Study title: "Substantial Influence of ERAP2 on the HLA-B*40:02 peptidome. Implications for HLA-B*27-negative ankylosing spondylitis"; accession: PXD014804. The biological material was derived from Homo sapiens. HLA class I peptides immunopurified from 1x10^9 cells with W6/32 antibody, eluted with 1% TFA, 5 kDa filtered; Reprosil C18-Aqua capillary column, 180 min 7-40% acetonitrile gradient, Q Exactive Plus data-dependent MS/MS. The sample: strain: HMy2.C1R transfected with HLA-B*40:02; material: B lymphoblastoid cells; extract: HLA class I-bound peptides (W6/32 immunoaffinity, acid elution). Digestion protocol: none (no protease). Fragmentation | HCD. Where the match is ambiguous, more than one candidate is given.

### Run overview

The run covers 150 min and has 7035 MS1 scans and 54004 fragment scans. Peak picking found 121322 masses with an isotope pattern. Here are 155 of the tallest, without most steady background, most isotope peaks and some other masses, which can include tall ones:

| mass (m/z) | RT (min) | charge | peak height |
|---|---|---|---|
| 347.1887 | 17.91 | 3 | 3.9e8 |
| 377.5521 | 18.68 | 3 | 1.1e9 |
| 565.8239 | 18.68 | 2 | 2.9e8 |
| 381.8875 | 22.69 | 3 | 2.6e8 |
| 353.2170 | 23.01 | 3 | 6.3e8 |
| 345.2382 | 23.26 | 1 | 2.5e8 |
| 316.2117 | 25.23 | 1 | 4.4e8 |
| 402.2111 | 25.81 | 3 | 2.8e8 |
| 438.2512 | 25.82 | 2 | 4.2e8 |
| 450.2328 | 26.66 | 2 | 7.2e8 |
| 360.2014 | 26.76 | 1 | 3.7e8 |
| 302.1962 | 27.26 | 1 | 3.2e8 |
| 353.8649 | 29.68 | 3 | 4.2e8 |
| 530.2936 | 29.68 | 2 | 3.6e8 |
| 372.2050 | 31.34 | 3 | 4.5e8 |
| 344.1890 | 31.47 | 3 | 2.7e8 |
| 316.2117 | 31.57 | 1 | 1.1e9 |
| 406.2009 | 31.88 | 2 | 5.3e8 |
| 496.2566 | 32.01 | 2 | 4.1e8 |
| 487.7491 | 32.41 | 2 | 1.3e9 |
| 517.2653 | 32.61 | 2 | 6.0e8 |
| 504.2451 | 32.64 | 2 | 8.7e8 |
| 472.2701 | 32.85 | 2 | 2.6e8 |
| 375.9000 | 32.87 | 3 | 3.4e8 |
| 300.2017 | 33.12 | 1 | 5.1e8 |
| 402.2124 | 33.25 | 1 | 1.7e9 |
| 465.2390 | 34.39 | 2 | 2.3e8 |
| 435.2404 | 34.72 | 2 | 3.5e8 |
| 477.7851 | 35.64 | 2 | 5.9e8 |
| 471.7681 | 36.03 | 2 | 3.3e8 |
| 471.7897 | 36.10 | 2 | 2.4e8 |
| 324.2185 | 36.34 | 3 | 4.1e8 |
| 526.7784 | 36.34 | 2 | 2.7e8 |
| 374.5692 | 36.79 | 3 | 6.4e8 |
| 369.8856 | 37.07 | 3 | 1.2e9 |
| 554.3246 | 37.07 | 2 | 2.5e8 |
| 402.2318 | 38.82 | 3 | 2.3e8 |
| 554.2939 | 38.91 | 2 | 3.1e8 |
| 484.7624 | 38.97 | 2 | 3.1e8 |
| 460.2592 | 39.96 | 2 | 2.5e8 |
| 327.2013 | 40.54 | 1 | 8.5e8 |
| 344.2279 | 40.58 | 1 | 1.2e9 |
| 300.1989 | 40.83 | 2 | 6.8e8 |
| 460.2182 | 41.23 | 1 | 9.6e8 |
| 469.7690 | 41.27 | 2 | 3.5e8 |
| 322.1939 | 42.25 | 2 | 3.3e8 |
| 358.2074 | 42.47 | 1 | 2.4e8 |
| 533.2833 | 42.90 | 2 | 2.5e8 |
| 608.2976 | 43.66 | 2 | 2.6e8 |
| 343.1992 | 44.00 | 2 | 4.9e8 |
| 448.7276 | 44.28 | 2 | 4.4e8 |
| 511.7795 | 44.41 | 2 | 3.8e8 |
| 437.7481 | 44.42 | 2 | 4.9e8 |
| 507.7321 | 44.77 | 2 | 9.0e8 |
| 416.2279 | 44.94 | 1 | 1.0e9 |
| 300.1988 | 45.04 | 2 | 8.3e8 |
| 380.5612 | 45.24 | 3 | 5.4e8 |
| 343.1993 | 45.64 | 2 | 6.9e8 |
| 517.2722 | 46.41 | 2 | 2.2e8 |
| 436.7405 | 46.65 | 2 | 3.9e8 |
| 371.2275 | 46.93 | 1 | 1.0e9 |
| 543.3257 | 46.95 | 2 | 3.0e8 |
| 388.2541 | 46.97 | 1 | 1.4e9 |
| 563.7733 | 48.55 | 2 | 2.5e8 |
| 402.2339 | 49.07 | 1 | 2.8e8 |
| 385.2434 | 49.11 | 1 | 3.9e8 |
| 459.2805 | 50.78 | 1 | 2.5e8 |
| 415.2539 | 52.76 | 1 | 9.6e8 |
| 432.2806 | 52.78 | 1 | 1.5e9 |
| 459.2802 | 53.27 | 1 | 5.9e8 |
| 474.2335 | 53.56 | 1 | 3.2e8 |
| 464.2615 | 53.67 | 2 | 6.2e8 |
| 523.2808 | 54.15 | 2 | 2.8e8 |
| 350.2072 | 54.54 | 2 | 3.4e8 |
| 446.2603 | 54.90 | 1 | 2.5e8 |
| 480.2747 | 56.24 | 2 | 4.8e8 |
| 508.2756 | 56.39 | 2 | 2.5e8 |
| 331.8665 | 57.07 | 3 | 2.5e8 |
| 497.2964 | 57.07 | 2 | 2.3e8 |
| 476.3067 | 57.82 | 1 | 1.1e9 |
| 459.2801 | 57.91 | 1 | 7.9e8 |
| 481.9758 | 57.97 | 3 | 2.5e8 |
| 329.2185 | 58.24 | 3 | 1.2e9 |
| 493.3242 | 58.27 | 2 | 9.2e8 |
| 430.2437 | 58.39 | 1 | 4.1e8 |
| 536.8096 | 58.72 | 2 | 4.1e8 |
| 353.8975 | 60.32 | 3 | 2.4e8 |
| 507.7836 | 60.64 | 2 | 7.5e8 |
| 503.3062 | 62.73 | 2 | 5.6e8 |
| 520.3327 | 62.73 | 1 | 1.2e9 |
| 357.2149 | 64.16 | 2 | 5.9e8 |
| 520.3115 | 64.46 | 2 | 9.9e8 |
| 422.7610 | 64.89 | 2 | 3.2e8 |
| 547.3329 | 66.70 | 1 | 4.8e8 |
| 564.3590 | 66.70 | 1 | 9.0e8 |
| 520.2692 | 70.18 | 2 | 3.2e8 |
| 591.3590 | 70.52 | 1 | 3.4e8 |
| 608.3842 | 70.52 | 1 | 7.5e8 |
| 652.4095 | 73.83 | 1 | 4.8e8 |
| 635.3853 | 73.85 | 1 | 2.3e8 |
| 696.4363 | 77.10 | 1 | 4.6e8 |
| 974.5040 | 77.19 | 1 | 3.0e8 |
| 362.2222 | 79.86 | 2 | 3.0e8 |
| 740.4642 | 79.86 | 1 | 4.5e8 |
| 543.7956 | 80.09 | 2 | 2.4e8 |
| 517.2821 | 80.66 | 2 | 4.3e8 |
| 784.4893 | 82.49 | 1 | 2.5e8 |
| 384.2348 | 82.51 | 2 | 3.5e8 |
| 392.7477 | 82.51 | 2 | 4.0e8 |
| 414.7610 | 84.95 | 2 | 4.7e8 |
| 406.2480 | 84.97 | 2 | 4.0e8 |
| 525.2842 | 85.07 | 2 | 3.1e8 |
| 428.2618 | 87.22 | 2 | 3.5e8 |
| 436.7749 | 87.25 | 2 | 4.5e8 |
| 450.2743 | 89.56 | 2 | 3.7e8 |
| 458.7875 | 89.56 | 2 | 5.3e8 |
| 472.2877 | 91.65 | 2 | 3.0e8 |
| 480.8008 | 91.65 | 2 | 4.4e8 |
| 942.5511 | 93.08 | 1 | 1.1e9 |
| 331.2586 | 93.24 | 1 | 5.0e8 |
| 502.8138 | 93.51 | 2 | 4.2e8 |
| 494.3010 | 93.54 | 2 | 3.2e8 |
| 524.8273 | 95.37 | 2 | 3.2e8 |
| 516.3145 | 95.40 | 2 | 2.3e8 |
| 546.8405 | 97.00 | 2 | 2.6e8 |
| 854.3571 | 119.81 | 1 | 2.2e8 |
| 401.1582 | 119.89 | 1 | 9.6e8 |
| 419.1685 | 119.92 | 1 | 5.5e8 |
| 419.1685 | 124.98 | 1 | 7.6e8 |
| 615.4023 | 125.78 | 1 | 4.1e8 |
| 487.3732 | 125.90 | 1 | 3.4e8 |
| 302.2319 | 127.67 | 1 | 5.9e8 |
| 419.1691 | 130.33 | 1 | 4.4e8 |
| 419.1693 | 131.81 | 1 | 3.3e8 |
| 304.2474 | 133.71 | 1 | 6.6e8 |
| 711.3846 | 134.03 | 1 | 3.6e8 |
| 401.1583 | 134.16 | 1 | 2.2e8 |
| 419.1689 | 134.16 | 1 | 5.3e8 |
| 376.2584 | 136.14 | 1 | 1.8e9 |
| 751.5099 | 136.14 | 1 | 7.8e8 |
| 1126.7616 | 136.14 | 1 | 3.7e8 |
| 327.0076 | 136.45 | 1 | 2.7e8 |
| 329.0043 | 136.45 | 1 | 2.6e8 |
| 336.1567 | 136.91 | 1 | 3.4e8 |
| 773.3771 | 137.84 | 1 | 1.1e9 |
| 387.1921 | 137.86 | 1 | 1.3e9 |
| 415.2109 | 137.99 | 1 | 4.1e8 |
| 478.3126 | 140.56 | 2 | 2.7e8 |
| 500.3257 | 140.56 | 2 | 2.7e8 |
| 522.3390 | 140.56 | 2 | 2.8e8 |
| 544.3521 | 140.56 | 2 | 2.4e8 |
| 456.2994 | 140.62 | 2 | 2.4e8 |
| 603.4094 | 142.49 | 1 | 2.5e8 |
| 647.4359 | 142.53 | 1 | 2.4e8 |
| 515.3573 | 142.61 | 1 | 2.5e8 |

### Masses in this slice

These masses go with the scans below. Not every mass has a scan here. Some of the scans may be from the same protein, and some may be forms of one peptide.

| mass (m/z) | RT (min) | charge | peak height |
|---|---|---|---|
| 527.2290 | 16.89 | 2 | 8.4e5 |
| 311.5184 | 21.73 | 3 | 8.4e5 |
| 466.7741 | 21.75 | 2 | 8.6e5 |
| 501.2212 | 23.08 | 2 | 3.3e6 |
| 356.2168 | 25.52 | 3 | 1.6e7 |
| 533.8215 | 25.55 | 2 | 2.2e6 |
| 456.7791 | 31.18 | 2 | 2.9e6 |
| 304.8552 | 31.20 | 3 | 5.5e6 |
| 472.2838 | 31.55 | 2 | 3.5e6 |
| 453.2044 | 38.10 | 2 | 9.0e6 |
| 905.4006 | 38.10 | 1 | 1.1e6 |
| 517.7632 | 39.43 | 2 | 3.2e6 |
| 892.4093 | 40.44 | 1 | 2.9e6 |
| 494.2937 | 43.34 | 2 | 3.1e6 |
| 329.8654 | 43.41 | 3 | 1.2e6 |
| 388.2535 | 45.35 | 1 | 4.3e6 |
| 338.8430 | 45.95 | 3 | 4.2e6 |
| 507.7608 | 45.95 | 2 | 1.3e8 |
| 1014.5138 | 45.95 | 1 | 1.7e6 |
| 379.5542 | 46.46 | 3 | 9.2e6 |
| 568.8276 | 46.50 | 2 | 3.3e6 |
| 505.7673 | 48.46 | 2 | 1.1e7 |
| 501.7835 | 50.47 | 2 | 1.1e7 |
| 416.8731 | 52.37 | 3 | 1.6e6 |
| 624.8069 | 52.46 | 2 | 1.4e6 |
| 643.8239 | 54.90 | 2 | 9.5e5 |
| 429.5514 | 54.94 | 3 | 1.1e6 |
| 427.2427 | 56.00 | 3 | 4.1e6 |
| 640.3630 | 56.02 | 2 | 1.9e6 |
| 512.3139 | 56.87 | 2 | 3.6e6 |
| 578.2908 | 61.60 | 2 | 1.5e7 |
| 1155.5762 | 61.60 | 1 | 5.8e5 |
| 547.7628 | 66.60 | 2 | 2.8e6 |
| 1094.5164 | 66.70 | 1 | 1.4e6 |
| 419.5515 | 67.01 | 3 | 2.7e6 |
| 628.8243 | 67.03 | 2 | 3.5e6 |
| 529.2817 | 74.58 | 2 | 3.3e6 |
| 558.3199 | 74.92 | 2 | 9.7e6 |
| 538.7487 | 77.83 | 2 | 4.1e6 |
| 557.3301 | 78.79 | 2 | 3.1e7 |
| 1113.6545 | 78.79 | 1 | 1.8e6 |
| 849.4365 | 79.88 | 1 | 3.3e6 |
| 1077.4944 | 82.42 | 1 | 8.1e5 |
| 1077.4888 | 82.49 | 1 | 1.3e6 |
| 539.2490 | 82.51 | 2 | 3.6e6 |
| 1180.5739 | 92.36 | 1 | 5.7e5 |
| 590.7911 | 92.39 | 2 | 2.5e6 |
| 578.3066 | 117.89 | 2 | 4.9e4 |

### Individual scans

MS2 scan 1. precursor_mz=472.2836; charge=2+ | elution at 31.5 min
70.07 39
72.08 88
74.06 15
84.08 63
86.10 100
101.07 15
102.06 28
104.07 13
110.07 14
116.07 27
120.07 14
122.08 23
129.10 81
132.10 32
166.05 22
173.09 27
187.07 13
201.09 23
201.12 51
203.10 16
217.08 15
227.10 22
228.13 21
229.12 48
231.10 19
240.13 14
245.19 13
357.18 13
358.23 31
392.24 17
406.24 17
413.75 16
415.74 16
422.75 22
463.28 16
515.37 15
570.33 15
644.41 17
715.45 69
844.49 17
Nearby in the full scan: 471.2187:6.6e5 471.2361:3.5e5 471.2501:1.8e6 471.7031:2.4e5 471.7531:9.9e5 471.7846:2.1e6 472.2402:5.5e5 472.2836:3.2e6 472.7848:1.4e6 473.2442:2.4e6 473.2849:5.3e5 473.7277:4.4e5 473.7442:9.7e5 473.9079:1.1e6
Identified fragments: 132.10 (y1+ +L) | 515.37 (y4+ +VKR) | 644.41 (y5+ +E) | 715.45 (y6+ +A) | 358.23 (y6++) | 844.49 (y7+ +E) | 422.75 (y7++) | 229.12 (b2+ +VE) | 413.75 (y7-H2O++) | 201.12 (a2+) | 463.28 (prec-H2O++) | 173.09 (internal EA-CO) | 201.09 (internal EA) | 72.08 (immonium V) | 84.08 (immonium K-NH3) | 86.10 (immonium L/I) | 102.06 (immonium E)
Interpretation: VEAEVKRL
Reliability: 99%

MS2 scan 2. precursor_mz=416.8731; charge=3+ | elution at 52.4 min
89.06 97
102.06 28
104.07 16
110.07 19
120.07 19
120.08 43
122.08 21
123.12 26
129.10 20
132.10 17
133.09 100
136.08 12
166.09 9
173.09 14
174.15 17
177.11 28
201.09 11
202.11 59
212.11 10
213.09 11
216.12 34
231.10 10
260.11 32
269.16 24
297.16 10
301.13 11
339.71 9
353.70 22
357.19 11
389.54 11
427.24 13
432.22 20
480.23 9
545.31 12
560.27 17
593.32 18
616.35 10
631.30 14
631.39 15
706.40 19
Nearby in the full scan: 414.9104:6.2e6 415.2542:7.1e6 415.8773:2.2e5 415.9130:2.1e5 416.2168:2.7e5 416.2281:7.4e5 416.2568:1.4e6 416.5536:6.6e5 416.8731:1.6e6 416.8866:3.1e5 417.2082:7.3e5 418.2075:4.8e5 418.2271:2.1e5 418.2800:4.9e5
Identified fragments: 120.07 (y1+ +T) | 212.11 (b3++ +REH) | 480.23 (b4+ +G) | 593.32 (b5+ +L) | 297.16 (b5++) | 706.40 (b6+ +I) | 353.70 (b6++) | 427.24 (b7++ +F) | 102.06 (y1-H2O+) | 231.10 (y2-H2O+) | 110.07 (immonium H) | 120.08 (immonium F)
Interpretation: REHGLIFM(+15.99)ET
Reliability: 99%

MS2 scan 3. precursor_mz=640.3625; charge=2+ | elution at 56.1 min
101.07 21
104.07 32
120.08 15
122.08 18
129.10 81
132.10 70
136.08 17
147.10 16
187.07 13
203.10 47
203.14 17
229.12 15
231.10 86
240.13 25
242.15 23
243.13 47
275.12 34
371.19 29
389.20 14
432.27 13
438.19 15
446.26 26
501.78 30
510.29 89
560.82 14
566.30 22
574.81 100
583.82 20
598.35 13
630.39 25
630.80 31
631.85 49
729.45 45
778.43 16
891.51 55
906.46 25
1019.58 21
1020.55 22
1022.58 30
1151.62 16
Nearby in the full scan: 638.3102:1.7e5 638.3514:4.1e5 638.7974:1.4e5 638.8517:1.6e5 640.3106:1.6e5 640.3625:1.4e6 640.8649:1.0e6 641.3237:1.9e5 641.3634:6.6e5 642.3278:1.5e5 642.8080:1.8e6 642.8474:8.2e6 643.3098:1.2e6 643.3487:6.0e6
Identified fragments: 132.10 (y1+ +L) | 389.20 (y3+ +QE) | 1022.58 (y8+) | 1151.62 (y9+ +E) | 778.43 (b6+) | 891.51 (b7+ +L) | 446.26 (b7++) | 1019.58 (b8+ +Q) | 510.29 (b8++) | 574.81 (b9++ +E) | 243.13 (y2-H2O+) | 371.19 (y3-H2O+) | 598.35 (y5-NH3+) | 240.13 (b2-H2O+) | 501.78 (b8-NH3++) | 566.30 (b9-NH3++) | 631.85 (prec-NH3++) | 242.15 (internal LQ) | 101.07 (immonium Q)
Interpretation: KEHRNLLQEL
Reliability: 99%

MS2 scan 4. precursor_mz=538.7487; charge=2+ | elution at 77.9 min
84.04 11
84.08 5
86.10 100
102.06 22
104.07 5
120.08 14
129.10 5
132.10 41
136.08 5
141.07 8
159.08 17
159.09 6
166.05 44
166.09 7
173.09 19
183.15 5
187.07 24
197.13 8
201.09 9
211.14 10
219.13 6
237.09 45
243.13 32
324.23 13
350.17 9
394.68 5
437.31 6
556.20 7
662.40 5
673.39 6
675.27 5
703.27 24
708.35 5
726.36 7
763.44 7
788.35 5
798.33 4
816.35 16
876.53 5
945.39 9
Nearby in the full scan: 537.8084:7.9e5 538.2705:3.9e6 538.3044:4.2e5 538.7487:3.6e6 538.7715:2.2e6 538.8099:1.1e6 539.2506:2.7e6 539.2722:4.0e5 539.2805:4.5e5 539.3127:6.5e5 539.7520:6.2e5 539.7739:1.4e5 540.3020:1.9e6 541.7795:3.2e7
Identified fragments: 132.10 (y1+ +L) | 556.20 (b5+) | 703.27 (b6+ +F) | 816.35 (b7+ +L) | 945.39 (b8+ +E) | 243.13 (y2-H2O+) | 675.27 (a6+) | 788.35 (a7+) | 84.04 (immonium E-H2O) | 86.10 (immonium L/I) | 102.06 (immonium E) | 120.08 (immonium F)
Interpretation: SEHSDFLEL
Reliability: 98%

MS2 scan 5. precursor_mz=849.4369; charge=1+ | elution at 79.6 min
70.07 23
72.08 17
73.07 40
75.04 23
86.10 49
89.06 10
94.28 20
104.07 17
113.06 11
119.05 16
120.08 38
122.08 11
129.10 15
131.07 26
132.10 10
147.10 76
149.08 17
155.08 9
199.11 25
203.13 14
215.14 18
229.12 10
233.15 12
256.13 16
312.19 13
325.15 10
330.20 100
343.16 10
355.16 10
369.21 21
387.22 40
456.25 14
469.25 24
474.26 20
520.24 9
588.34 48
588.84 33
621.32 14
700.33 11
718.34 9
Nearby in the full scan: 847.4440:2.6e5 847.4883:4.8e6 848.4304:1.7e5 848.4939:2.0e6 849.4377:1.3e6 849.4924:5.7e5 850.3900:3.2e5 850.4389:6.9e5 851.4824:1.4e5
Identified fragments: 132.10 (y1+ +I) | 233.15 (y2+ +T) | 330.20 (y3+ +P) | 387.22 (y4+ +G) | 474.26 (y5+ +S) | 621.32 (y6+ +F) | 229.12 (b2+ +ID) | 520.24 (b5+ +FSG) | 718.34 (b7+ +PT) | 215.14 (y2-H2O+) | 312.19 (y3-H2O+) | 369.21 (y4-H2O+) | 456.25 (y5-H2O+) | 700.33 (b7-H2O+) | 155.08 (internal GP) | 199.11 (internal PT) | 256.13 (internal GPT) | 343.16 (internal SGPT) | 70.07 (immonium P) | 86.10 (immonium L/I) | 120.08 (immonium F)
Interpretation: IDFSGPTI
Reliability: 99%

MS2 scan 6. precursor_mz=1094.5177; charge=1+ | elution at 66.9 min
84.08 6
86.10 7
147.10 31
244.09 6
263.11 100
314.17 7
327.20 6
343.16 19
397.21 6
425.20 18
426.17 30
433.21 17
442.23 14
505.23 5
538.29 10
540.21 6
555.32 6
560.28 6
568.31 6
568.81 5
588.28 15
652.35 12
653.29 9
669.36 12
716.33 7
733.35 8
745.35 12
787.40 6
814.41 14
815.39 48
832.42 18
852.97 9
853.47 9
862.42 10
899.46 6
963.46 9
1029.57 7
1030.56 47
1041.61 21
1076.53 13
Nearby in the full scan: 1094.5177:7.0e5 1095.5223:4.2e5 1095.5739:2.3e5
Identified fragments: 263.11 (y2+ +PM(+15.99)) | 426.17 (y3+ +Y) | 540.21 (y4+ +N) | 653.29 (y5+ +L) | 244.09 (b2+ +QD) | 343.16 (b3+ +V) | 442.23 (b4+ +V) | 555.32 (b5+ +L) | 669.36 (b6+ +N) | 832.42 (b7+ +Y) | 425.20 (b4-NH3+) | 538.29 (b5-NH3+) | 814.41 (b7-H2O+) | 815.39 (b7-NH3+) | 314.17 (internal DVV) | 327.20 (internal VLN) | 86.10 (immonium L/I)
Interpretation: QDVVLNYPM(+15.99)
Reliability: 99%

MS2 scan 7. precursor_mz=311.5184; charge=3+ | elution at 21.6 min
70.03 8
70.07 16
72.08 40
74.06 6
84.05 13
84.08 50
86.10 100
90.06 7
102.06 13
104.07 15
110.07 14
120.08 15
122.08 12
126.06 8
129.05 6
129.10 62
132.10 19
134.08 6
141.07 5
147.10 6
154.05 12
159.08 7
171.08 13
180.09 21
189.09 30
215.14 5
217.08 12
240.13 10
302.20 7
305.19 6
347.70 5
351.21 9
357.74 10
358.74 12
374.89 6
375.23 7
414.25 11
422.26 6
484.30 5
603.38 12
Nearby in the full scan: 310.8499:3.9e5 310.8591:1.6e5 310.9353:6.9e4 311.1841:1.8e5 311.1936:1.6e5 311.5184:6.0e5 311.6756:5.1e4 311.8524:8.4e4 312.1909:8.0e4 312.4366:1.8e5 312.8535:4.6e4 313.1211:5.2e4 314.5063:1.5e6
Identified fragments: 132.10 (y1+ +L) | 603.38 (y5+) | 302.20 (y5++) | 358.74 (y6++ +I) | 217.08 (b2+ +SE) | 414.25 (y7-H2O++) | 189.09 (a2+) | 84.05 (immonium E-H2O) | 84.08 (immonium K-NH3) | 86.10 (immonium L/I) | 102.06 (immonium E)
Interpretation: SEIKQKSL
Reliability: 90%

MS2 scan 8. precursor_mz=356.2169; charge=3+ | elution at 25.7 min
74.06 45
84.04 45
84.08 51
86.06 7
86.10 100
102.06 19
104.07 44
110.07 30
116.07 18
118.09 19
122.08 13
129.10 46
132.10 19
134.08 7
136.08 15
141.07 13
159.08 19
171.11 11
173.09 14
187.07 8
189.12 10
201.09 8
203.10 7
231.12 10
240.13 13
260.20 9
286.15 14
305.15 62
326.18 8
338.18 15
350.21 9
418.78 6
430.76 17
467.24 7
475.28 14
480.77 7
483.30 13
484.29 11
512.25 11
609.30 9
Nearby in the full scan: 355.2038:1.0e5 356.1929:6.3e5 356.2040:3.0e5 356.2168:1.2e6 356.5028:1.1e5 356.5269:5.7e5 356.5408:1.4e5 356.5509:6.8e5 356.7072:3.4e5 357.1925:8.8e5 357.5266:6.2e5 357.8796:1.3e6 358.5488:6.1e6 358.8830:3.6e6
Identified fragments: 118.09 (y1+ +V) | 189.12 (y2+ +A) | 326.18 (y3+ +H) | 418.78 (y7++) | 483.30 (y8++ +E) | 475.28 (b8++) | 171.11 (y2-H2O+) | 430.76 (b7-H2O++) | 74.06 (a1+) | 203.10 (a2+) | 84.04 (immonium E-H2O) | 84.08 (immonium K-NH3) | 86.10 (immonium L/I) | 102.06 (immonium E) | 110.07 (immonium H)
Interpretation: TERLIKHAV
Reliability: 99%

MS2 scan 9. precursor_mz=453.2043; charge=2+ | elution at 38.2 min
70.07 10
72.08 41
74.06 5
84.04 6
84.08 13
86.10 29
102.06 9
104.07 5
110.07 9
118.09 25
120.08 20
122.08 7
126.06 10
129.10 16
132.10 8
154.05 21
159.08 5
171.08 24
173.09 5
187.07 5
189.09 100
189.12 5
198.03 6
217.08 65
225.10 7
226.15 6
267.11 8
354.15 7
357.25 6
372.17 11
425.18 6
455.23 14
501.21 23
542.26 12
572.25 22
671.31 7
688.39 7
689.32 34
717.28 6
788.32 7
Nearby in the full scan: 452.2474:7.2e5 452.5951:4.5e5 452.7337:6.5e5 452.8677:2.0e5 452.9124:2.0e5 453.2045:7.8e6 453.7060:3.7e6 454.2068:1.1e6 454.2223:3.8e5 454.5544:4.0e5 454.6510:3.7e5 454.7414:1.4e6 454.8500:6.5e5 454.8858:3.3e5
Identified fragments: 118.09 (y1+ +V) | 189.12 (y2+ +A) | 455.23 (y4+ +HE) | 542.26 (y5+ +S) | 689.32 (y6+ +F) | 217.08 (b2+ +SE) | 717.28 (b6+) | 788.32 (b7+ +A) | 671.31 (y6-H2O+) | 189.09 (a2+) | 225.10 (internal SH) | 267.11 (internal HE) | 372.17 (internal FSH) | 425.18 (internal SHEA) | 501.21 (internal EFSH) | 72.08 (immonium V) | 84.04 (immonium E-H2O) | 102.06 (immonium E) | 110.07 (immonium H) | 120.08 (immonium F)
Interpretation: SEFSHEAV
Reliability: 99%

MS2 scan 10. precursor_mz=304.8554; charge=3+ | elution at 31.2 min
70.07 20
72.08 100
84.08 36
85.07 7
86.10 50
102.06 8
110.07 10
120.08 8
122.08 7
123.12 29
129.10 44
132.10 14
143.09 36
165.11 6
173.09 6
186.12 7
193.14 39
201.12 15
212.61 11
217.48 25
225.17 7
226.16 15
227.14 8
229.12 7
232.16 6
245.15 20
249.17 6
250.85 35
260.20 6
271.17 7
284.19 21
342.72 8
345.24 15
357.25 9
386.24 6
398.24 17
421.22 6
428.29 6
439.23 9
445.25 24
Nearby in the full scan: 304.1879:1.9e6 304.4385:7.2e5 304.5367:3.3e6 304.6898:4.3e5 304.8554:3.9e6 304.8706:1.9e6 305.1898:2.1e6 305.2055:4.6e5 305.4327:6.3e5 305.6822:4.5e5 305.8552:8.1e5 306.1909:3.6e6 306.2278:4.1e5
Identified fragments: 132.10 (y1+ +L) | 260.20 (y2+ +K) | 357.25 (y3+ +P) | 428.29 (y4+ +A) | 342.72 (y7++ +AGK) | 229.12 (b2+ +VE) | 398.24 (y8-H2O++) | 201.12 (a2+) | 70.07 (immonium P) | 72.08 (immonium V) | 84.08 (immonium K-NH3) | 86.10 (immonium L/I) | 102.06 (immonium E)
Interpretation: VEAGKAPKL
Reliability: 99%

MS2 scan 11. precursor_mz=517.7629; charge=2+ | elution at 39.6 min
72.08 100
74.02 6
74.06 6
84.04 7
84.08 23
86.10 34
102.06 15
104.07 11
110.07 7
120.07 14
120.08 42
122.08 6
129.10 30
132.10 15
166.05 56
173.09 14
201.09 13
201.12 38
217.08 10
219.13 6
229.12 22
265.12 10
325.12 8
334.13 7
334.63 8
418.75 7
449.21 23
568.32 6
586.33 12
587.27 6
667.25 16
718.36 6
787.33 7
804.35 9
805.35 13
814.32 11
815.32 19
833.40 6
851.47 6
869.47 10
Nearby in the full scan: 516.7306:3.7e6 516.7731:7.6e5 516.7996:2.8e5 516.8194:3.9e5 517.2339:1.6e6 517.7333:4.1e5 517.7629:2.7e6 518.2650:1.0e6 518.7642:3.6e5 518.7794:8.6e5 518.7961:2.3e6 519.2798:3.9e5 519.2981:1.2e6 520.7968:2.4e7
Identified fragments: 166.05 (y1+ +M(+15.99)) | 265.12 (y2+ +V) | 449.21 (y4+ +PS) | 869.47 (b8+) | 201.12 (y2-CH4SO+) | 568.32 (b5-H2O+) | 851.47 (b8-H2O+) | 72.08 (immonium V) | 84.04 (immonium E-H2O) | 84.08 (immonium K-NH3) | 86.10 (immonium L/I) | 102.06 (immonium E)
Interpretation: KEQSLPSVM(+15.99)
Reliability: 90%

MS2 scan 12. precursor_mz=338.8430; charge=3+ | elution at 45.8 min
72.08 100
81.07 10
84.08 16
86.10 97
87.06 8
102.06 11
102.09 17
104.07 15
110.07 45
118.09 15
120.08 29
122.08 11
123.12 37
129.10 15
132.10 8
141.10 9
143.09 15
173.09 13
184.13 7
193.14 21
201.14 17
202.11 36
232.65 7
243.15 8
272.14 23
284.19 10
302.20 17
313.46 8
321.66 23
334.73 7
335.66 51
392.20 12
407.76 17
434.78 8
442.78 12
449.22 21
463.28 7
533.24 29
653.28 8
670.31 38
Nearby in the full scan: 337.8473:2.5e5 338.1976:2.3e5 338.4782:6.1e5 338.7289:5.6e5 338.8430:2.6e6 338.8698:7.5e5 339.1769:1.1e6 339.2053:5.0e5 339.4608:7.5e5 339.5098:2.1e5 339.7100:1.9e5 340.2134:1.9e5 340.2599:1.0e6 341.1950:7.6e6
Identified fragments: 118.09 (y1+ +V) | 272.14 (b2+ +RD) | 533.24 (b4+ +FN) | 670.31 (b5+ +H) | 335.66 (b5++) | 392.20 (b6++ +I) | 449.22 (b7++ +N) | 653.28 (b5-NH3+) | 72.08 (immonium V) | 86.10 (immonium L/I) | 87.06 (immonium N) | 110.07 (immonium H) | 120.08 (immonium F)
Interpretation: RDFNHINV
Reliability: 98%

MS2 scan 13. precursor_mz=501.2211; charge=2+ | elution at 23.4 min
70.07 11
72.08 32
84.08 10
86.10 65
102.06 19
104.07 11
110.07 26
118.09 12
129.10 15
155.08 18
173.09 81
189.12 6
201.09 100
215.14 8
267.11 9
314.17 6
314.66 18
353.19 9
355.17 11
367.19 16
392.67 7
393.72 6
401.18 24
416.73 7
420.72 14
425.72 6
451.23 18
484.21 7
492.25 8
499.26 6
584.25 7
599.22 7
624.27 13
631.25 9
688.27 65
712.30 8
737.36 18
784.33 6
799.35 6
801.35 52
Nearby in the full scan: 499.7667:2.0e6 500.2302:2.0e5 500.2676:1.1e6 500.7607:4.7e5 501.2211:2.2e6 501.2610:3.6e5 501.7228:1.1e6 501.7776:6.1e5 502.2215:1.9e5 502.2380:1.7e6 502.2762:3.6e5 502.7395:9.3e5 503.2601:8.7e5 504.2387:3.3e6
Identified fragments: 355.17 (y3+ +HQA) | 484.21 (y4+ +E) | 631.25 (y5+ +M(+15.99)) | 688.27 (y6+ +G) | 801.35 (y7+ +L) | 401.18 (y7++) | 201.09 (b2+ +AE) | 314.17 (b3+ +L) | 784.33 (b7+) | 392.67 (b7++) | 624.27 (y6-CH4SO+) | 737.36 (y7-CH4SO+) | 173.09 (a2+) | 267.11 (internal EH) | 86.10 (immonium L/I) | 102.06 (immonium E) | 110.07 (immonium H)
Interpretation: AELGM(+15.99)EHQA
Reliability: 99%

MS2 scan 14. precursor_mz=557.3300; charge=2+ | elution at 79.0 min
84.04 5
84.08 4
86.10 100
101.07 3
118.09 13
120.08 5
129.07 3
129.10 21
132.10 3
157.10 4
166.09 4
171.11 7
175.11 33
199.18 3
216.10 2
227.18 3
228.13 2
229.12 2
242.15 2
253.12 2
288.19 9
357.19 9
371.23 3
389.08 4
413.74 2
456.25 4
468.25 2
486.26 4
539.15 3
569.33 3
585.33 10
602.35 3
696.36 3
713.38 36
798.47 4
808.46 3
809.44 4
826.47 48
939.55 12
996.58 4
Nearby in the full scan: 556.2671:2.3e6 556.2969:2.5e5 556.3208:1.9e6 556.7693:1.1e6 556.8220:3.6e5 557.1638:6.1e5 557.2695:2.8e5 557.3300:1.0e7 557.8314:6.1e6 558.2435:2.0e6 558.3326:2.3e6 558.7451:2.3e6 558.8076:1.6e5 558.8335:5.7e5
Identified fragments: 118.09 (y1+ +V) | 175.11 (y2+ +G) | 288.19 (y3+ +I) | 371.23 (b3+ +KEL) | 486.26 (b4+ +D) | 585.33 (b5+ +V) | 713.38 (b6+ +Q) | 357.19 (b6++) | 826.47 (b7+ +I) | 413.74 (b7++) | 939.55 (b8+ +I) | 996.58 (b9+ +G) | 157.10 (y2-H2O+) | 468.25 (b4-H2O+) | 696.36 (b6-NH3+) | 808.46 (b7-H2O+) | 809.44 (b7-NH3+) | 798.47 (a7+) | 171.11 (internal IG) | 199.18 (internal II-CO) | 227.18 (internal II) | 228.13 (internal VQ) | 229.12 (internal LD) | 242.15 (internal QI) | 456.25 (internal LDVQ) | 84.04 (immonium E-H2O) | 84.08 (immonium K-NH3) | 86.10 (immonium L/I) | 101.07 (immonium Q)
Interpretation: KELDVQIIGV
Reliability: 99%

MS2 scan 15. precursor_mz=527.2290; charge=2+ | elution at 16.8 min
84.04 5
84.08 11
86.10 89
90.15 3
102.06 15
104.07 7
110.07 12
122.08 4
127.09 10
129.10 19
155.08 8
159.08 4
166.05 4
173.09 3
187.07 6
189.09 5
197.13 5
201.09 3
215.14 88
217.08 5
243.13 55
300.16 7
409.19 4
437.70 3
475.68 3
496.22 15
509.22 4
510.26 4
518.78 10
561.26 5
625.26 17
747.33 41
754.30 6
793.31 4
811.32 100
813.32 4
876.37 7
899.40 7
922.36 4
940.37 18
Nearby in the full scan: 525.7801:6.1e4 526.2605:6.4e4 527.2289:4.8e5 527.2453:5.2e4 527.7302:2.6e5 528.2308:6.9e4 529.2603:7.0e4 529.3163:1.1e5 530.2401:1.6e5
Identified fragments: 409.19 (y3+ +RM(+15.99)S) | 496.22 (y4+ +S) | 625.26 (y5+ +E) | 754.30 (y6+ +E) | 811.32 (y7+ +G) | 940.37 (y8+ +E) | 243.13 (b2+ +LE) | 300.16 (b3+ +G) | 189.09 (y2-CH4SO+) | 561.26 (y5-CH4SO+) | 747.33 (y7-CH4SO+) | 793.31 (y7-H2O+) | 876.37 (y8-CH4SO+) | 922.36 (y8-H2O+) | 215.14 (a2+) | 159.08 (internal EG-CO) | 187.07 (internal EG) | 217.08 (internal ES) | 84.04 (immonium E-H2O) | 86.10 (immonium L/I) | 102.06 (immonium E)
Interpretation: LEGEESRM(+15.99)S
Reliability: 99%

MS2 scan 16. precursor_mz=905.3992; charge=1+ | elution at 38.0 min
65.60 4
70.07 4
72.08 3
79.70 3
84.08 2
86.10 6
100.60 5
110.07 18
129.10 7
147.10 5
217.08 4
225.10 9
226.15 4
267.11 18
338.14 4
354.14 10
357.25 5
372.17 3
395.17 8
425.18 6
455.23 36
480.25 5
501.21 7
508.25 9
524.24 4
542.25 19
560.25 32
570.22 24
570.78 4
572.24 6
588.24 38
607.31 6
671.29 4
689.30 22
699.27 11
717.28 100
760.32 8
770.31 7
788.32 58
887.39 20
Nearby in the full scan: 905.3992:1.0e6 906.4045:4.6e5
Same neutral mass as scan 9, in a different charge state and at about the same time. Shared peaks include scan 9's b2+, b6+, b7+, y4+ and y5+.
Identified fragments: 455.23 (y4+) | 542.25 (y5+ +S) | 217.08 (b2+ +SE) | 588.24 (b5+ +FSH) | 717.28 (b6+ +E) | 788.32 (b7+ +A) | 524.24 (y5-H2O+) | 699.27 (b6-H2O+) | 770.31 (b7-H2O+) | 560.25 (a5+) | 760.32 (a7+) | 887.39 (prec-H2O+) | 225.10 (internal SH) | 267.11 (internal HE) | 338.14 (internal HEA) | 354.14 (internal SHE) | 372.17 (internal FSH) | 425.18 (internal SHEA) | 501.21 (internal EFSH) | 72.08 (immonium V) | 110.07 (immonium H)
Interpretation: SEFSHEAV
Reliability: 99%

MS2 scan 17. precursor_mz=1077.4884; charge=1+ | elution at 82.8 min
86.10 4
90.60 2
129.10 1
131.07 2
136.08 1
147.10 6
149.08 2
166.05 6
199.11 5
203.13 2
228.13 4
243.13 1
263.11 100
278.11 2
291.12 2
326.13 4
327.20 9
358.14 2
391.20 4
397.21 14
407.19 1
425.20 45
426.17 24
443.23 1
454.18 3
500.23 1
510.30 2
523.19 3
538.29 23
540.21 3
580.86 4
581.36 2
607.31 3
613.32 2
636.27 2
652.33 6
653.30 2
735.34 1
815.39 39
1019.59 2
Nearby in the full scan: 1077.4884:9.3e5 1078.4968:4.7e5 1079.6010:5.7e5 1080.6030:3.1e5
Against scan 6, the neutral mass is about 17.03 Da lighter. Shared peaks include scan 6's y2+, y3+, y4+ and y5+. Shifted by that mass: that scan's b3+ to 326.13, b4+ to 425.20, b5+ to 538.29, b6+ to 652.33, b7+ to 815.39.
Identified fragments: 166.05 (y1+ +M(+15.99)) | 263.11 (y2+ +P) | 426.17 (y3+ +Y) | 540.21 (y4+ +N) | 653.30 (y5+ +L) | 326.13 (b3+ +(-17.03)-QDV) | 425.20 (b4+ +V) | 538.29 (b5+ +L) | 652.33 (b6+ +N) | 815.39 (b7+ +Y) | 199.11 (y2-CH4SO+) | 523.19 (y4-NH3+) | 636.27 (y5-NH3+) | 735.34 (y6-NH3+) | 407.19 (b4-H2O+) | 397.21 (a4+) | 510.30 (a5+) | 228.13 (internal LN) | 278.11 (internal NY) | 327.20 (internal VLN) | 391.20 (internal LNY) | 86.10 (immonium L/I) | 136.08 (immonium Y)
Interpretation: (-17.03)-QDVVLNYPM(+15.99)
Reliability: 99%

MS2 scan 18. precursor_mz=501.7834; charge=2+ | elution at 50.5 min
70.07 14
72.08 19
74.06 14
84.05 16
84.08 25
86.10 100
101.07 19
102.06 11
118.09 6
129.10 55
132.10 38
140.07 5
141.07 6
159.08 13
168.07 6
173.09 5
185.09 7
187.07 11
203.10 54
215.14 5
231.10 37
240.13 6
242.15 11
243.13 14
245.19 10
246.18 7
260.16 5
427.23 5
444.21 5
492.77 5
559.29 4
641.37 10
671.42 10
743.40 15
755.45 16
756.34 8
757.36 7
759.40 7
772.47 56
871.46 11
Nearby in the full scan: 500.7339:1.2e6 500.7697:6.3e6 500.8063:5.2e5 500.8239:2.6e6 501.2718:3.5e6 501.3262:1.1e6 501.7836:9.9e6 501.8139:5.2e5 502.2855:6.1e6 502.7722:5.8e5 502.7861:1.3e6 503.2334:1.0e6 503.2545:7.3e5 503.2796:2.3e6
Identified fragments: 132.10 (y1+ +L) | 260.16 (y2+ +Q) | 671.42 (y6+) | 772.47 (y7+ +T) | 231.10 (b2+ +TE) | 559.29 (b5+ +TAR) | 743.40 (b7+ +IA) | 871.46 (b8+ +Q) | 242.15 (y2-H2O+) | 243.13 (y2-NH3+) | 755.45 (y7-NH3+) | 427.23 (b8-H2O++) | 74.06 (a1+) | 203.10 (a2+) | 492.77 (prec-H2O++) | 173.09 (internal TA) | 84.05 (immonium E-H2O) | 86.10 (immonium L/I) | 101.07 (immonium Q) | 102.06 (immonium E)
Interpretation: TETARIAQL
Reliability: 99%

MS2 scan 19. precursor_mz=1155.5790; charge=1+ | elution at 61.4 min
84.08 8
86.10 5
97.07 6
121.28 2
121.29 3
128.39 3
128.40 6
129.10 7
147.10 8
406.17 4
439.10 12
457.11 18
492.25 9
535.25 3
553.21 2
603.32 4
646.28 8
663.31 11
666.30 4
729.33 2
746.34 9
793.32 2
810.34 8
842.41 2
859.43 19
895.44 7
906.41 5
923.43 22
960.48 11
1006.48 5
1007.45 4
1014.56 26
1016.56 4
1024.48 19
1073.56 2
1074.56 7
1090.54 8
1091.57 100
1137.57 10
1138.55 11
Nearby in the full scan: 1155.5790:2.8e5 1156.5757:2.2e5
Identified fragments: 535.25 (b4+) | 663.31 (b5+ +Q) | 810.34 (b6+ +M(+15.99)) | 923.43 (b7+ +L) | 1024.48 (b8+ +T) | 603.32 (y5-H2O+) | 646.28 (b5-NH3+) | 746.34 (b6-CH4SO+) | 793.32 (b6-NH3+) | 859.43 (b7-CH4SO+) | 906.41 (b7-NH3+) | 960.48 (b8-CH4SO+) | 1007.45 (b8-NH3+) | 895.44 (a7+) | 1091.57 (prec-CH4SO+) | 1137.57 (prec-H2O+) | 1138.55 (prec-NH3+) | 406.17 (internal NYQ) | 553.21 (internal NYQM(+15.99)) | 84.08 (immonium K-NH3) | 86.10 (immonium L/I)
Interpretation: KENYQM(+15.99)LTL
Reliability: 90%

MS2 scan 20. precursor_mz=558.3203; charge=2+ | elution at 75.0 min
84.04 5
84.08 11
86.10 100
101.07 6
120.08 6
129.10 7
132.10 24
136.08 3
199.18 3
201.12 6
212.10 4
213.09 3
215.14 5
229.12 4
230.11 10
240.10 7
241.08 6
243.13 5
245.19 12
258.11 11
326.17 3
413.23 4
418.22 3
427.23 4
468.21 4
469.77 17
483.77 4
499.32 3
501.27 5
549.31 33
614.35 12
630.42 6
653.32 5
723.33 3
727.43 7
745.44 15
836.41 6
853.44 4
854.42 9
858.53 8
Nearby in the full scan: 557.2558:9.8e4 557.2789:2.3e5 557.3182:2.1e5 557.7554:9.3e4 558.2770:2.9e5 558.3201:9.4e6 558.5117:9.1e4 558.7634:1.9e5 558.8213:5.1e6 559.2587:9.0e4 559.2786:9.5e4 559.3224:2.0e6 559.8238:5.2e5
Identified fragments: 132.10 (y1+ +L) | 245.19 (y2+ +L) | 630.42 (y6+) | 745.44 (y7+ +D) | 858.53 (y8+ +I) | 258.11 (b2+ +QE) | 727.43 (y7-H2O+) | 240.10 (b2-H2O+) | 241.08 (b2-NH3+) | 468.21 (b4-H2O+) | 653.32 (b6-H2O+) | 853.44 (b8-H2O+) | 854.42 (b8-NH3+) | 427.23 (b8-H2O++) | 483.77 (b9-H2O++) | 101.07 (a1+) | 230.11 (a2+) | 549.31 (prec-H2O++) | 201.12 (internal SL) | 215.14 (internal EI-CO) | 229.12 (internal ID) | 243.13 (internal EI) | 84.04 (immonium E-H2O) | 84.08 (immonium K-NH3) | 86.10 (immonium L/I)
Interpretation: QEIDGKSLLL
Reliability: 99%

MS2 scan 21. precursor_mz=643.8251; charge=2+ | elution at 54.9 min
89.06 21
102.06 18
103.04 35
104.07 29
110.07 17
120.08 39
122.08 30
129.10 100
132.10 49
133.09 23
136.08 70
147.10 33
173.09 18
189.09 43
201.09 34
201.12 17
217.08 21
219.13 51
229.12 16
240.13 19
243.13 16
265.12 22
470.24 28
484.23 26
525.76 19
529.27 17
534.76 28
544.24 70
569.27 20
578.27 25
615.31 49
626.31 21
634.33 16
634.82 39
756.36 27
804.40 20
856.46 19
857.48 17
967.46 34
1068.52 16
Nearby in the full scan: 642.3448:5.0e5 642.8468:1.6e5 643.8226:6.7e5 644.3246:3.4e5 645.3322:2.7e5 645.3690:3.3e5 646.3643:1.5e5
Identified fragments: 132.10 (y1+ +L) | 219.13 (y2+ +S) | 529.27 (b4+) | 804.40 (b6+ +QF) | 967.46 (b7+ +Y) | 484.23 (b7++) | 1068.52 (b8+ +T) | 534.76 (b8++) | 578.27 (b9++ +S) | 201.12 (y2-H2O+) | 240.13 (b2-H2O+) | 525.76 (b8-H2O++) | 569.27 (b9-H2O++) | 634.82 (prec-H2O++) | 189.09 (internal TS) | 265.12 (internal YT) | 102.06 (immonium E) | 120.08 (immonium F) | 136.08 (immonium Y)
Interpretation: KERDQFYTSL
Reliability: 99%

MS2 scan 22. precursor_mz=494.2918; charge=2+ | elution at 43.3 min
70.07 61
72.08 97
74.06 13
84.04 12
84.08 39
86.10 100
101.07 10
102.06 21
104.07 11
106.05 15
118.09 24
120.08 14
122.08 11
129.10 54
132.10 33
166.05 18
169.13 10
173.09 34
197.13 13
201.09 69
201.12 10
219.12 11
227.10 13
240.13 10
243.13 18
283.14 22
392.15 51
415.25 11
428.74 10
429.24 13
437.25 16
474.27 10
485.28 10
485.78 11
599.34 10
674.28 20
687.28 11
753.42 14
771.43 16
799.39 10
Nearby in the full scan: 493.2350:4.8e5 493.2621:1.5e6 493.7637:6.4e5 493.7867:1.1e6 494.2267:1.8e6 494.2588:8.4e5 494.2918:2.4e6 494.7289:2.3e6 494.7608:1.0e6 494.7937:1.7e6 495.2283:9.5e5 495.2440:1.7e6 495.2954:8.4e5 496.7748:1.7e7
Identified fragments: 132.10 (y1+ +L) | 599.34 (b5+) | 428.74 (b7++ +KE) | 243.13 (y2-H2O+) | 240.13 (b2-H2O+) | 485.28 (prec-H2O++) | 485.78 (prec-NH3++) | 72.08 (immonium V) | 84.04 (immonium E-H2O) | 84.08 (immonium K-NH3) | 86.10 (immonium L/I) | 102.06 (immonium E)
Interpretation: KELEVKEL
Reliability: 85%
Other candidates: something else (prob. 15%)

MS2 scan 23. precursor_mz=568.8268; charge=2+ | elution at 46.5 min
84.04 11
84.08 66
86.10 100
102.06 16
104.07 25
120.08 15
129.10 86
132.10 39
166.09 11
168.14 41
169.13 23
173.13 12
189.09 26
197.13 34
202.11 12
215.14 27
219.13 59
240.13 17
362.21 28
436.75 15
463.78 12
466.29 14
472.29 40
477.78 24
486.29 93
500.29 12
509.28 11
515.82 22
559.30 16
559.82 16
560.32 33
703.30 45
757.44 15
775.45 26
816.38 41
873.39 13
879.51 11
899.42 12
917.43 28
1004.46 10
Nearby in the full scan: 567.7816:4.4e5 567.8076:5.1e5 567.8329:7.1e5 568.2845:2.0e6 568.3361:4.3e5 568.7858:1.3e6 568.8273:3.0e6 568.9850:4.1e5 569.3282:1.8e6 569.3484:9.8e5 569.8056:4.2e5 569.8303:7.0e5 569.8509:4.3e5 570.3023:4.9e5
Identified fragments: 166.09 (y1+ +F) | 362.21 (y3+ +PV) | 509.28 (y4+ +F) | 879.51 (y7+ +NKK) | 500.29 (b4+) | 775.45 (b6+ +KF) | 436.75 (b7++ +P) | 486.29 (b8++ +V) | 240.13 (b2-H2O+) | 757.44 (b6-H2O+) | 477.78 (b8-NH3++) | 472.29 (a4+) | 559.82 (prec-H2O++) | 560.32 (prec-NH3++) | 84.04 (immonium E-H2O) | 84.08 (immonium K-NH3) | 102.06 (immonium E) | 120.08 (immonium F)
Interpretation: KENKKFPVF
Reliability: 99%

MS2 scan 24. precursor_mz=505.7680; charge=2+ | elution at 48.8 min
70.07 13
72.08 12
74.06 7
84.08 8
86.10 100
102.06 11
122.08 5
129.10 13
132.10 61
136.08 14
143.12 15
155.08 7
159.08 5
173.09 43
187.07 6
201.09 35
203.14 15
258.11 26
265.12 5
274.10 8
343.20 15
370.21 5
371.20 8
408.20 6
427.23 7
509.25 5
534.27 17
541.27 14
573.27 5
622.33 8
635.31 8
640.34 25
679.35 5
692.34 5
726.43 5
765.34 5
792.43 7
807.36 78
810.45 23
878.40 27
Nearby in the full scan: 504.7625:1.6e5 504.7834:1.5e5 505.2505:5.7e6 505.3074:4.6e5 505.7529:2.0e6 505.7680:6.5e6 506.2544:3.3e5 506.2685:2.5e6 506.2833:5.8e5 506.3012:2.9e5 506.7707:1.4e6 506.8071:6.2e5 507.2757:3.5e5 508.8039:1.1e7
Identified fragments: 132.10 (y1+ +L) | 370.21 (y3+ +HT) | 427.23 (y4+ +G) | 541.27 (y5+ +N) | 640.34 (y6+ +V) | 810.45 (y8+ +GI) | 201.09 (b2+ +AE) | 258.11 (b3+ +G) | 371.20 (b4+ +I) | 622.33 (y6-H2O+) | 792.43 (y8-H2O+) | 173.09 (a2+) | 343.20 (a4+) | 159.08 (internal EG-CO) | 187.07 (internal EG) | 408.20 (internal VNGH) | 72.08 (immonium V) | 74.06 (immonium T) | 86.10 (immonium L/I) | 102.06 (immonium E)
Interpretation: AEGIVNGHTL
Reliability: 99%

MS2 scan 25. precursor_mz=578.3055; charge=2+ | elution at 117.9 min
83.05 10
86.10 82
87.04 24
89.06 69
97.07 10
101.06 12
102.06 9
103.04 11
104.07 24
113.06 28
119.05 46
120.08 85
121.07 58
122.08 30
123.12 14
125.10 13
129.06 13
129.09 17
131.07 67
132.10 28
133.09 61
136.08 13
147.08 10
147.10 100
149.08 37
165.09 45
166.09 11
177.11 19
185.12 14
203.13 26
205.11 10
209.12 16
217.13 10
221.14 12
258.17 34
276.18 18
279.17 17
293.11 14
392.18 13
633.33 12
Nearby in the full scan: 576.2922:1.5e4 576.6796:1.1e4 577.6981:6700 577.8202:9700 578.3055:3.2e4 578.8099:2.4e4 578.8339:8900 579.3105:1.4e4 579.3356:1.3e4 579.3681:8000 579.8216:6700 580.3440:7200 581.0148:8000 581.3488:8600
Identified fragments: 132.10 (y1+ +L) | 279.17 (y2+ +F) | 293.11 (b2+ +YE) | 392.18 (b3+ +V) | 633.33 (b5+ +IQ) | 86.10 (immonium L/I) | 102.06 (immonium E) | 120.08 (immonium F) | 136.08 (immonium Y)
Interpretation: YEVIQPFFL
Reliability: 99%

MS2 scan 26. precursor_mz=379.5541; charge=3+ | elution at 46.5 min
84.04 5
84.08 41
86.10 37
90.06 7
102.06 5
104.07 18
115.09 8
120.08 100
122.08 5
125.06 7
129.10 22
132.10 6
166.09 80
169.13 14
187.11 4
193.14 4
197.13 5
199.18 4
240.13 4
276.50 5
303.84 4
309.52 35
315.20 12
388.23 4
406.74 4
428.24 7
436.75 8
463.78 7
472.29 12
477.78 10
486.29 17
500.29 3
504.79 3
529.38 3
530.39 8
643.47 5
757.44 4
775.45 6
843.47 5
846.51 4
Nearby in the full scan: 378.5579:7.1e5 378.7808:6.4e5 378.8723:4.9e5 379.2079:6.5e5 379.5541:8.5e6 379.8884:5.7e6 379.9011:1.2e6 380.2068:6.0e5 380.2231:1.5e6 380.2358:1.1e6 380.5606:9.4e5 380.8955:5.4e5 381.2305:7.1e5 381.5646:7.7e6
The same neutral mass as scan 23, at another charge and at about the same time. Recurring here: that scan's b4+, b6+, b7++, b8++ and y1+.
Identified fragments: 166.09 (y1+ +F) | 500.29 (b4+) | 775.45 (b6+ +KF) | 388.23 (b6++) | 436.75 (b7++ +P) | 486.29 (b8++ +V) | 240.13 (b2-H2O+) | 757.44 (b6-H2O+) | 428.24 (b7-NH3++) | 477.78 (b8-NH3++) | 472.29 (a4+) | 169.13 (internal PV-CO) | 197.13 (internal PV) | 84.04 (immonium E-H2O) | 84.08 (immonium K-NH3) | 102.06 (immonium E) | 120.08 (immonium F)
Interpretation: KENKKFPVF
Reliability: 99%

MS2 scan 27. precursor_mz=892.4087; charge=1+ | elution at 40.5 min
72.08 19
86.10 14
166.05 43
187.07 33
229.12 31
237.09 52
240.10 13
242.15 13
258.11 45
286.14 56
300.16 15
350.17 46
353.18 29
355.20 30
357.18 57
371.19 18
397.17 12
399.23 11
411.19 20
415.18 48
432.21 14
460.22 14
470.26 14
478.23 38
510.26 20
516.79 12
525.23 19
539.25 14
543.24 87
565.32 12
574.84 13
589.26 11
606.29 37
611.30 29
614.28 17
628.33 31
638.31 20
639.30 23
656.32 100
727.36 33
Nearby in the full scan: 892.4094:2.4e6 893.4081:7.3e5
Identified fragments: 166.05 (y1+ +M(+15.99)) | 237.09 (y2+ +A) | 350.17 (y3+ +I) | 478.23 (y4+ +Q) | 187.07 (b2+ +GE) | 286.14 (b3+ +V) | 415.18 (b4+ +E) | 543.24 (b5+ +Q) | 656.32 (b6+ +I) | 727.36 (b7+ +A) | 460.22 (y4-H2O+) | 397.17 (b4-H2O+) | 525.23 (b5-H2O+) | 638.31 (b6-H2O+) | 639.30 (b6-NH3+) | 628.33 (a6+) | 229.12 (internal EV) | 240.10 (internal EQ-H2O) | 242.15 (internal QI) | 258.11 (internal EQ) | 353.18 (internal EQI-H2O) | 357.18 (internal VEQ) | 371.19 (internal EQI) | 470.26 (internal VEQI) | 72.08 (immonium V) | 86.10 (immonium L/I)
Interpretation: GEVEQIAM(+15.99)
Reliability: 99%

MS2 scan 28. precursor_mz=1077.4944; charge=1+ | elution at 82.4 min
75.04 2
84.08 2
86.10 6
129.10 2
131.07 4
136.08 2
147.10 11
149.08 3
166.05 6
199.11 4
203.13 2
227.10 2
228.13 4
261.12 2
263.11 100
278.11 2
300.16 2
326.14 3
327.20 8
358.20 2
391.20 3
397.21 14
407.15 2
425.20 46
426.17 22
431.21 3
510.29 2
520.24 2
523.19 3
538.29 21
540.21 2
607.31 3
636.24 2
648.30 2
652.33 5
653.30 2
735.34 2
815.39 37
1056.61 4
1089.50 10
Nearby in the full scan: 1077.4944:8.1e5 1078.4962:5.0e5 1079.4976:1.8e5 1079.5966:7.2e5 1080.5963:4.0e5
Same precursor as scan 17 and at about the same time. Shared peaks include scan 17's b5+, b6+, b7+, y1+, y2+, y3+, y4+ and y5+.
Identified fragments: 166.05 (y1+ +M(+15.99)) | 263.11 (y2+ +P) | 426.17 (y3+ +Y) | 540.21 (y4+ +N) | 653.30 (y5+ +L) | 326.14 (b3+ +(-17.03)-QDV) | 425.20 (b4+ +V) | 538.29 (b5+ +L) | 652.33 (b6+ +N) | 815.39 (b7+ +Y) | 199.11 (y2-CH4SO+) | 523.19 (y4-NH3+) | 735.34 (y6-NH3+) | 397.21 (a4+) | 510.29 (a5+) | 228.13 (internal LN) | 261.12 (internal YP) | 278.11 (internal NY) | 327.20 (internal VLN) | 391.20 (internal LNY) | 86.10 (immonium L/I) | 136.08 (immonium Y)
Interpretation: (-17.03)-QDVVLNYPM(+15.99)
Reliability: 99%

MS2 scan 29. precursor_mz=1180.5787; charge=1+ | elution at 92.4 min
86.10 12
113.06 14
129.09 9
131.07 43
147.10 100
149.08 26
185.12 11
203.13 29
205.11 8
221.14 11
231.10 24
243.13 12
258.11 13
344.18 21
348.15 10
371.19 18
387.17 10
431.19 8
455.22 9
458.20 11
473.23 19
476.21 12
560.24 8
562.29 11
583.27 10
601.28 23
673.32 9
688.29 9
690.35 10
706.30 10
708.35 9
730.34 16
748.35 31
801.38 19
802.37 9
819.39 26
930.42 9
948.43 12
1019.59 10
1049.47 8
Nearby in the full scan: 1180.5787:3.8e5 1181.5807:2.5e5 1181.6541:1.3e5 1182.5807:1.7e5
Identified fragments: 708.35 (y6+) | 231.10 (b2+ +TE) | 344.18 (b3+ +I) | 473.23 (b4+ +E) | 601.28 (b5+ +Q) | 748.35 (b6+ +F) | 819.39 (b7+ +A) | 948.43 (b8+ +E) | 1049.47 (b9+ +T) | 562.29 (y5-H2O+) | 690.35 (y6-H2O+) | 583.27 (b5-H2O+) | 730.34 (b6-H2O+) | 801.38 (b7-H2O+) | 802.37 (b7-NH3+) | 930.42 (b8-H2O+) | 243.13 (internal EI) | 258.11 (internal EQ) | 348.15 (internal FAE) | 371.19 (internal IEQ) | 476.21 (internal EQFA) | 86.10 (immonium L/I)
Interpretation: TEIEQFAETL
Reliability: 99%

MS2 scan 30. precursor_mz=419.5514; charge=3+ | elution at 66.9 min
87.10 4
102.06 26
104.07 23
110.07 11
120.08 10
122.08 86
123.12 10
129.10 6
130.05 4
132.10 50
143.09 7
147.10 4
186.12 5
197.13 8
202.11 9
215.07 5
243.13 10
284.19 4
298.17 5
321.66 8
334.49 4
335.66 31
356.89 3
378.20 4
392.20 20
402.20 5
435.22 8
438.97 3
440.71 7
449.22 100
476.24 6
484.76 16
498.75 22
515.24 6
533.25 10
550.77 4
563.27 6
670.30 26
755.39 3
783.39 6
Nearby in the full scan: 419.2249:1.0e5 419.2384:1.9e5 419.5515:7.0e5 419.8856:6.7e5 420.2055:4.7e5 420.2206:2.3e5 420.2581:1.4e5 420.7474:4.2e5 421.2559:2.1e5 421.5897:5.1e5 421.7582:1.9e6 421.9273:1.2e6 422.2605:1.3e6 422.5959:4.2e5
Compared with scan 12, this peptide measures about 242.13 Da heavier. Recurring here: scan 12's b4+, b5+, b5++, b6++ and b7++.
Identified fragments: 132.10 (y1+ +L) | 550.77 (y9++) | 533.25 (b4+) | 670.30 (b5+ +H) | 335.66 (b5++) | 783.39 (b6+ +I) | 392.20 (b6++) | 449.22 (b7++ +N) | 498.75 (b8++ +V) | 563.27 (b9++ +E) | 243.13 (y2-H2O+) | 515.24 (b4-H2O+) | 440.71 (b7-NH3++) | 755.39 (a6+) | 102.06 (immonium E) | 110.07 (immonium H) | 120.08 (immonium F)
Interpretation: RDFNHINVEL
Reliability: 99%

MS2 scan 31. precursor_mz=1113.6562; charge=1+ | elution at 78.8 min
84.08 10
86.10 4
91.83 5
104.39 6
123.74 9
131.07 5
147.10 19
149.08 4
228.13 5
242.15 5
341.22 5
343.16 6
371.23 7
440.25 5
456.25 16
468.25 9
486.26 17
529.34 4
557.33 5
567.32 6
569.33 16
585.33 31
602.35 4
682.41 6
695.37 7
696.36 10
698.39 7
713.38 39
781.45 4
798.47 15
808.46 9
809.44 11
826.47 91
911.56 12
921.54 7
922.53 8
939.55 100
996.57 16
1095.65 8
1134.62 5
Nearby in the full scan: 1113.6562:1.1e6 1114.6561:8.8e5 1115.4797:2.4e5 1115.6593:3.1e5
Same neutral mass as scan 14, at another charge and at about the same time. Shared peaks include that scan's b3+, b4+, b5+, b6+, b7+, b8+ and b9+.
Identified fragments: 529.34 (y5+) | 371.23 (b3+ +KEL) | 486.26 (b4+ +D) | 585.33 (b5+ +V) | 713.38 (b6+ +Q) | 826.47 (b7+ +I) | 939.55 (b8+ +I) | 996.57 (b9+ +G) | 567.32 (b5-H2O+) | 695.37 (b6-H2O+) | 696.36 (b6-NH3+) | 808.46 (b7-H2O+) | 809.44 (b7-NH3+) | 921.54 (b8-H2O+) | 922.53 (b8-NH3+) | 557.33 (a5+) | 798.47 (a7+) | 911.56 (a8+) | 1095.65 (prec-H2O+) | 228.13 (internal VQ) | 242.15 (internal QI) | 341.22 (internal VQI) | 343.16 (internal DVQ) | 456.25 (internal LDVQ) | 84.08 (immonium K-NH3) | 86.10 (immonium L/I)
Interpretation: KELDVQIIGV
Reliability: 99%

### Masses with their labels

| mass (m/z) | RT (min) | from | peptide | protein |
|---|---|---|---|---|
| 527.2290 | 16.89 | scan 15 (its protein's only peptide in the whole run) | LEGEESRM(+15.99)S | KRT77 (or a close relative), a contaminant (rests on one peptide) |
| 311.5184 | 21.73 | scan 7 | SEIKQKSL | WBP4 |
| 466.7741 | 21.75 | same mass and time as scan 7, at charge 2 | SEIKQKSL | WBP4 |
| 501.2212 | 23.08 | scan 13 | AELGM(+15.99)EHQA | FARSA |
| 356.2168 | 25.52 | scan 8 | TERLIKHAV | EFTUD2 |
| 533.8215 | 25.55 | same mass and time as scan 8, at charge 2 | TERLIKHAV | EFTUD2 |
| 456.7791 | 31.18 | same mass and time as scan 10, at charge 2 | VEAGKAPKL | ADPRH |
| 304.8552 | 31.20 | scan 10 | VEAGKAPKL | ADPRH |
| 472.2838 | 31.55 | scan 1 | VEAEVKRL | SMC4 |
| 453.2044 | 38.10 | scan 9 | SEFSHEAV | AP2A1 (or a close relative) |
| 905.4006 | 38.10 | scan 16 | SEFSHEAV | AP2A1 (or a close relative) |
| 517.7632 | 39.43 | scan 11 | KEQSLPSVM(+15.99) | ACTR10 |
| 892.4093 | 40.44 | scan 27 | GEVEQIAM(+15.99) | SMC4 |
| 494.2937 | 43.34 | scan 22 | KELEVKEL | KIF27 |
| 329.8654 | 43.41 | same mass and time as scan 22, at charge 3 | KELEVKEL | KIF27 |
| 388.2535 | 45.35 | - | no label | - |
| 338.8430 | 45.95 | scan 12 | RDFNHINV | RPL9 |
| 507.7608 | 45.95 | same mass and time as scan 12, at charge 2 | RDFNHINV | RPL9 |
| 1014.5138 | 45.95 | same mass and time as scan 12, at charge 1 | RDFNHINV | RPL9 |
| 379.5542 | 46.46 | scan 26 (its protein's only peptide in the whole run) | KENKKFPVF | CSTB (rests on one peptide) |
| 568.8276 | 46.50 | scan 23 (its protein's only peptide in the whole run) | KENKKFPVF | CSTB (rests on one peptide) |
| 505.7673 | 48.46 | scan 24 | AEGIVNGHTL | ELP4 |
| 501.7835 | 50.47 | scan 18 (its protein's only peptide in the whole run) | TETARIAQL | TDRD7 (rests on one peptide) |
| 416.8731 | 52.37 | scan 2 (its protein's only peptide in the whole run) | REHGLIFM(+15.99)ET | RAB2A (or a close relative) (rests on one peptide) |
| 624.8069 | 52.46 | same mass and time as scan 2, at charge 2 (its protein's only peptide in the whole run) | REHGLIFM(+15.99)ET | RAB2A (or a close relative) (rests on one peptide) |
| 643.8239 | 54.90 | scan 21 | KERDQFYTSL | ADPRH |
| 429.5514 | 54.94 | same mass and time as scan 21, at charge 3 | KERDQFYTSL | ADPRH |
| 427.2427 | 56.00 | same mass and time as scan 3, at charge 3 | KEHRNLLQEL | SMC4 |
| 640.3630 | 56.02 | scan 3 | KEHRNLLQEL | SMC4 |
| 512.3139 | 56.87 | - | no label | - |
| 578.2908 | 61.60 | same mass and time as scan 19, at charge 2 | KENYQM(+15.99)LTL | SMC4 |
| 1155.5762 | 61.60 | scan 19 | KENYQM(+15.99)LTL | SMC4 |
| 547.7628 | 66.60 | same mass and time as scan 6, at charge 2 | QDVVLNYPM(+15.99) | EFTUD2 |
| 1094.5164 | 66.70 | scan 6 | QDVVLNYPM(+15.99) | EFTUD2 |
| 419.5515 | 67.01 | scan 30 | RDFNHINVEL | RPL9 |
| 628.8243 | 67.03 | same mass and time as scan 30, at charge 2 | RDFNHINVEL | RPL9 |
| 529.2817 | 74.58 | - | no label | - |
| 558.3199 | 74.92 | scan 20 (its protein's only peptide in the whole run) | QEIDGKSLLL | SAMD13 (or a close relative) (rests on one peptide) |
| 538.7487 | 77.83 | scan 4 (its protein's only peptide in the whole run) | SEHSDFLEL | LAIR2 (rests on one peptide) |
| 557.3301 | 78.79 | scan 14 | KELDVQIIGV | AZIN1 |
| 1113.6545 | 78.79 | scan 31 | KELDVQIIGV | AZIN1 |
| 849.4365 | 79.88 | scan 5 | IDFSGPTI | VDAC3 |
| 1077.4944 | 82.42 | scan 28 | (-17.03)-QDVVLNYPM(+15.99) | EFTUD2 |
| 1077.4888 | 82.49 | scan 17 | (-17.03)-QDVVLNYPM(+15.99) | EFTUD2 |
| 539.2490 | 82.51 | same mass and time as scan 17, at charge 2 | (-17.03)-QDVVLNYPM(+15.99) | EFTUD2 |
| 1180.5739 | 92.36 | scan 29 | TEIEQFAETL | PAIP1 |
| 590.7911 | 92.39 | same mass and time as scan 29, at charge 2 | TEIEQFAETL | PAIP1 |
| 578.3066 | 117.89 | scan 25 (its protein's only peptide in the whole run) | YEVIQPFFL | MFHAS1 (rests on one peptide) |

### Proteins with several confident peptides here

- Scans 1, 3, 19 and 27: 4 peptides of Structural maintenance of chromosomes protein 4 (SMC4, Q9NTJ3). These scans cover residues 230-237, 880-887, 988-997 and 1147-1155 of its 1288 residues.
- Scans 6, 8, 17 and 28: 2 peptides of 116 kDa U5 small nuclear ribonucleoprotein component (EFTUD2, Q15029). These scans cover residues 239-247 and 964-972 of its 972 residues.
- Scans 10 and 21: 2 peptides of ADP-ribosylhydrolase ARH1 (ADPRH, P54922). These scans cover residues 68-76 and 252-261 of its 357 residues.
- Scans 12 and 30: 2 peptides of Large ribosomal subunit protein uL6 (RPL9, P32969). These scans cover residues 36-45 of its 192 residues.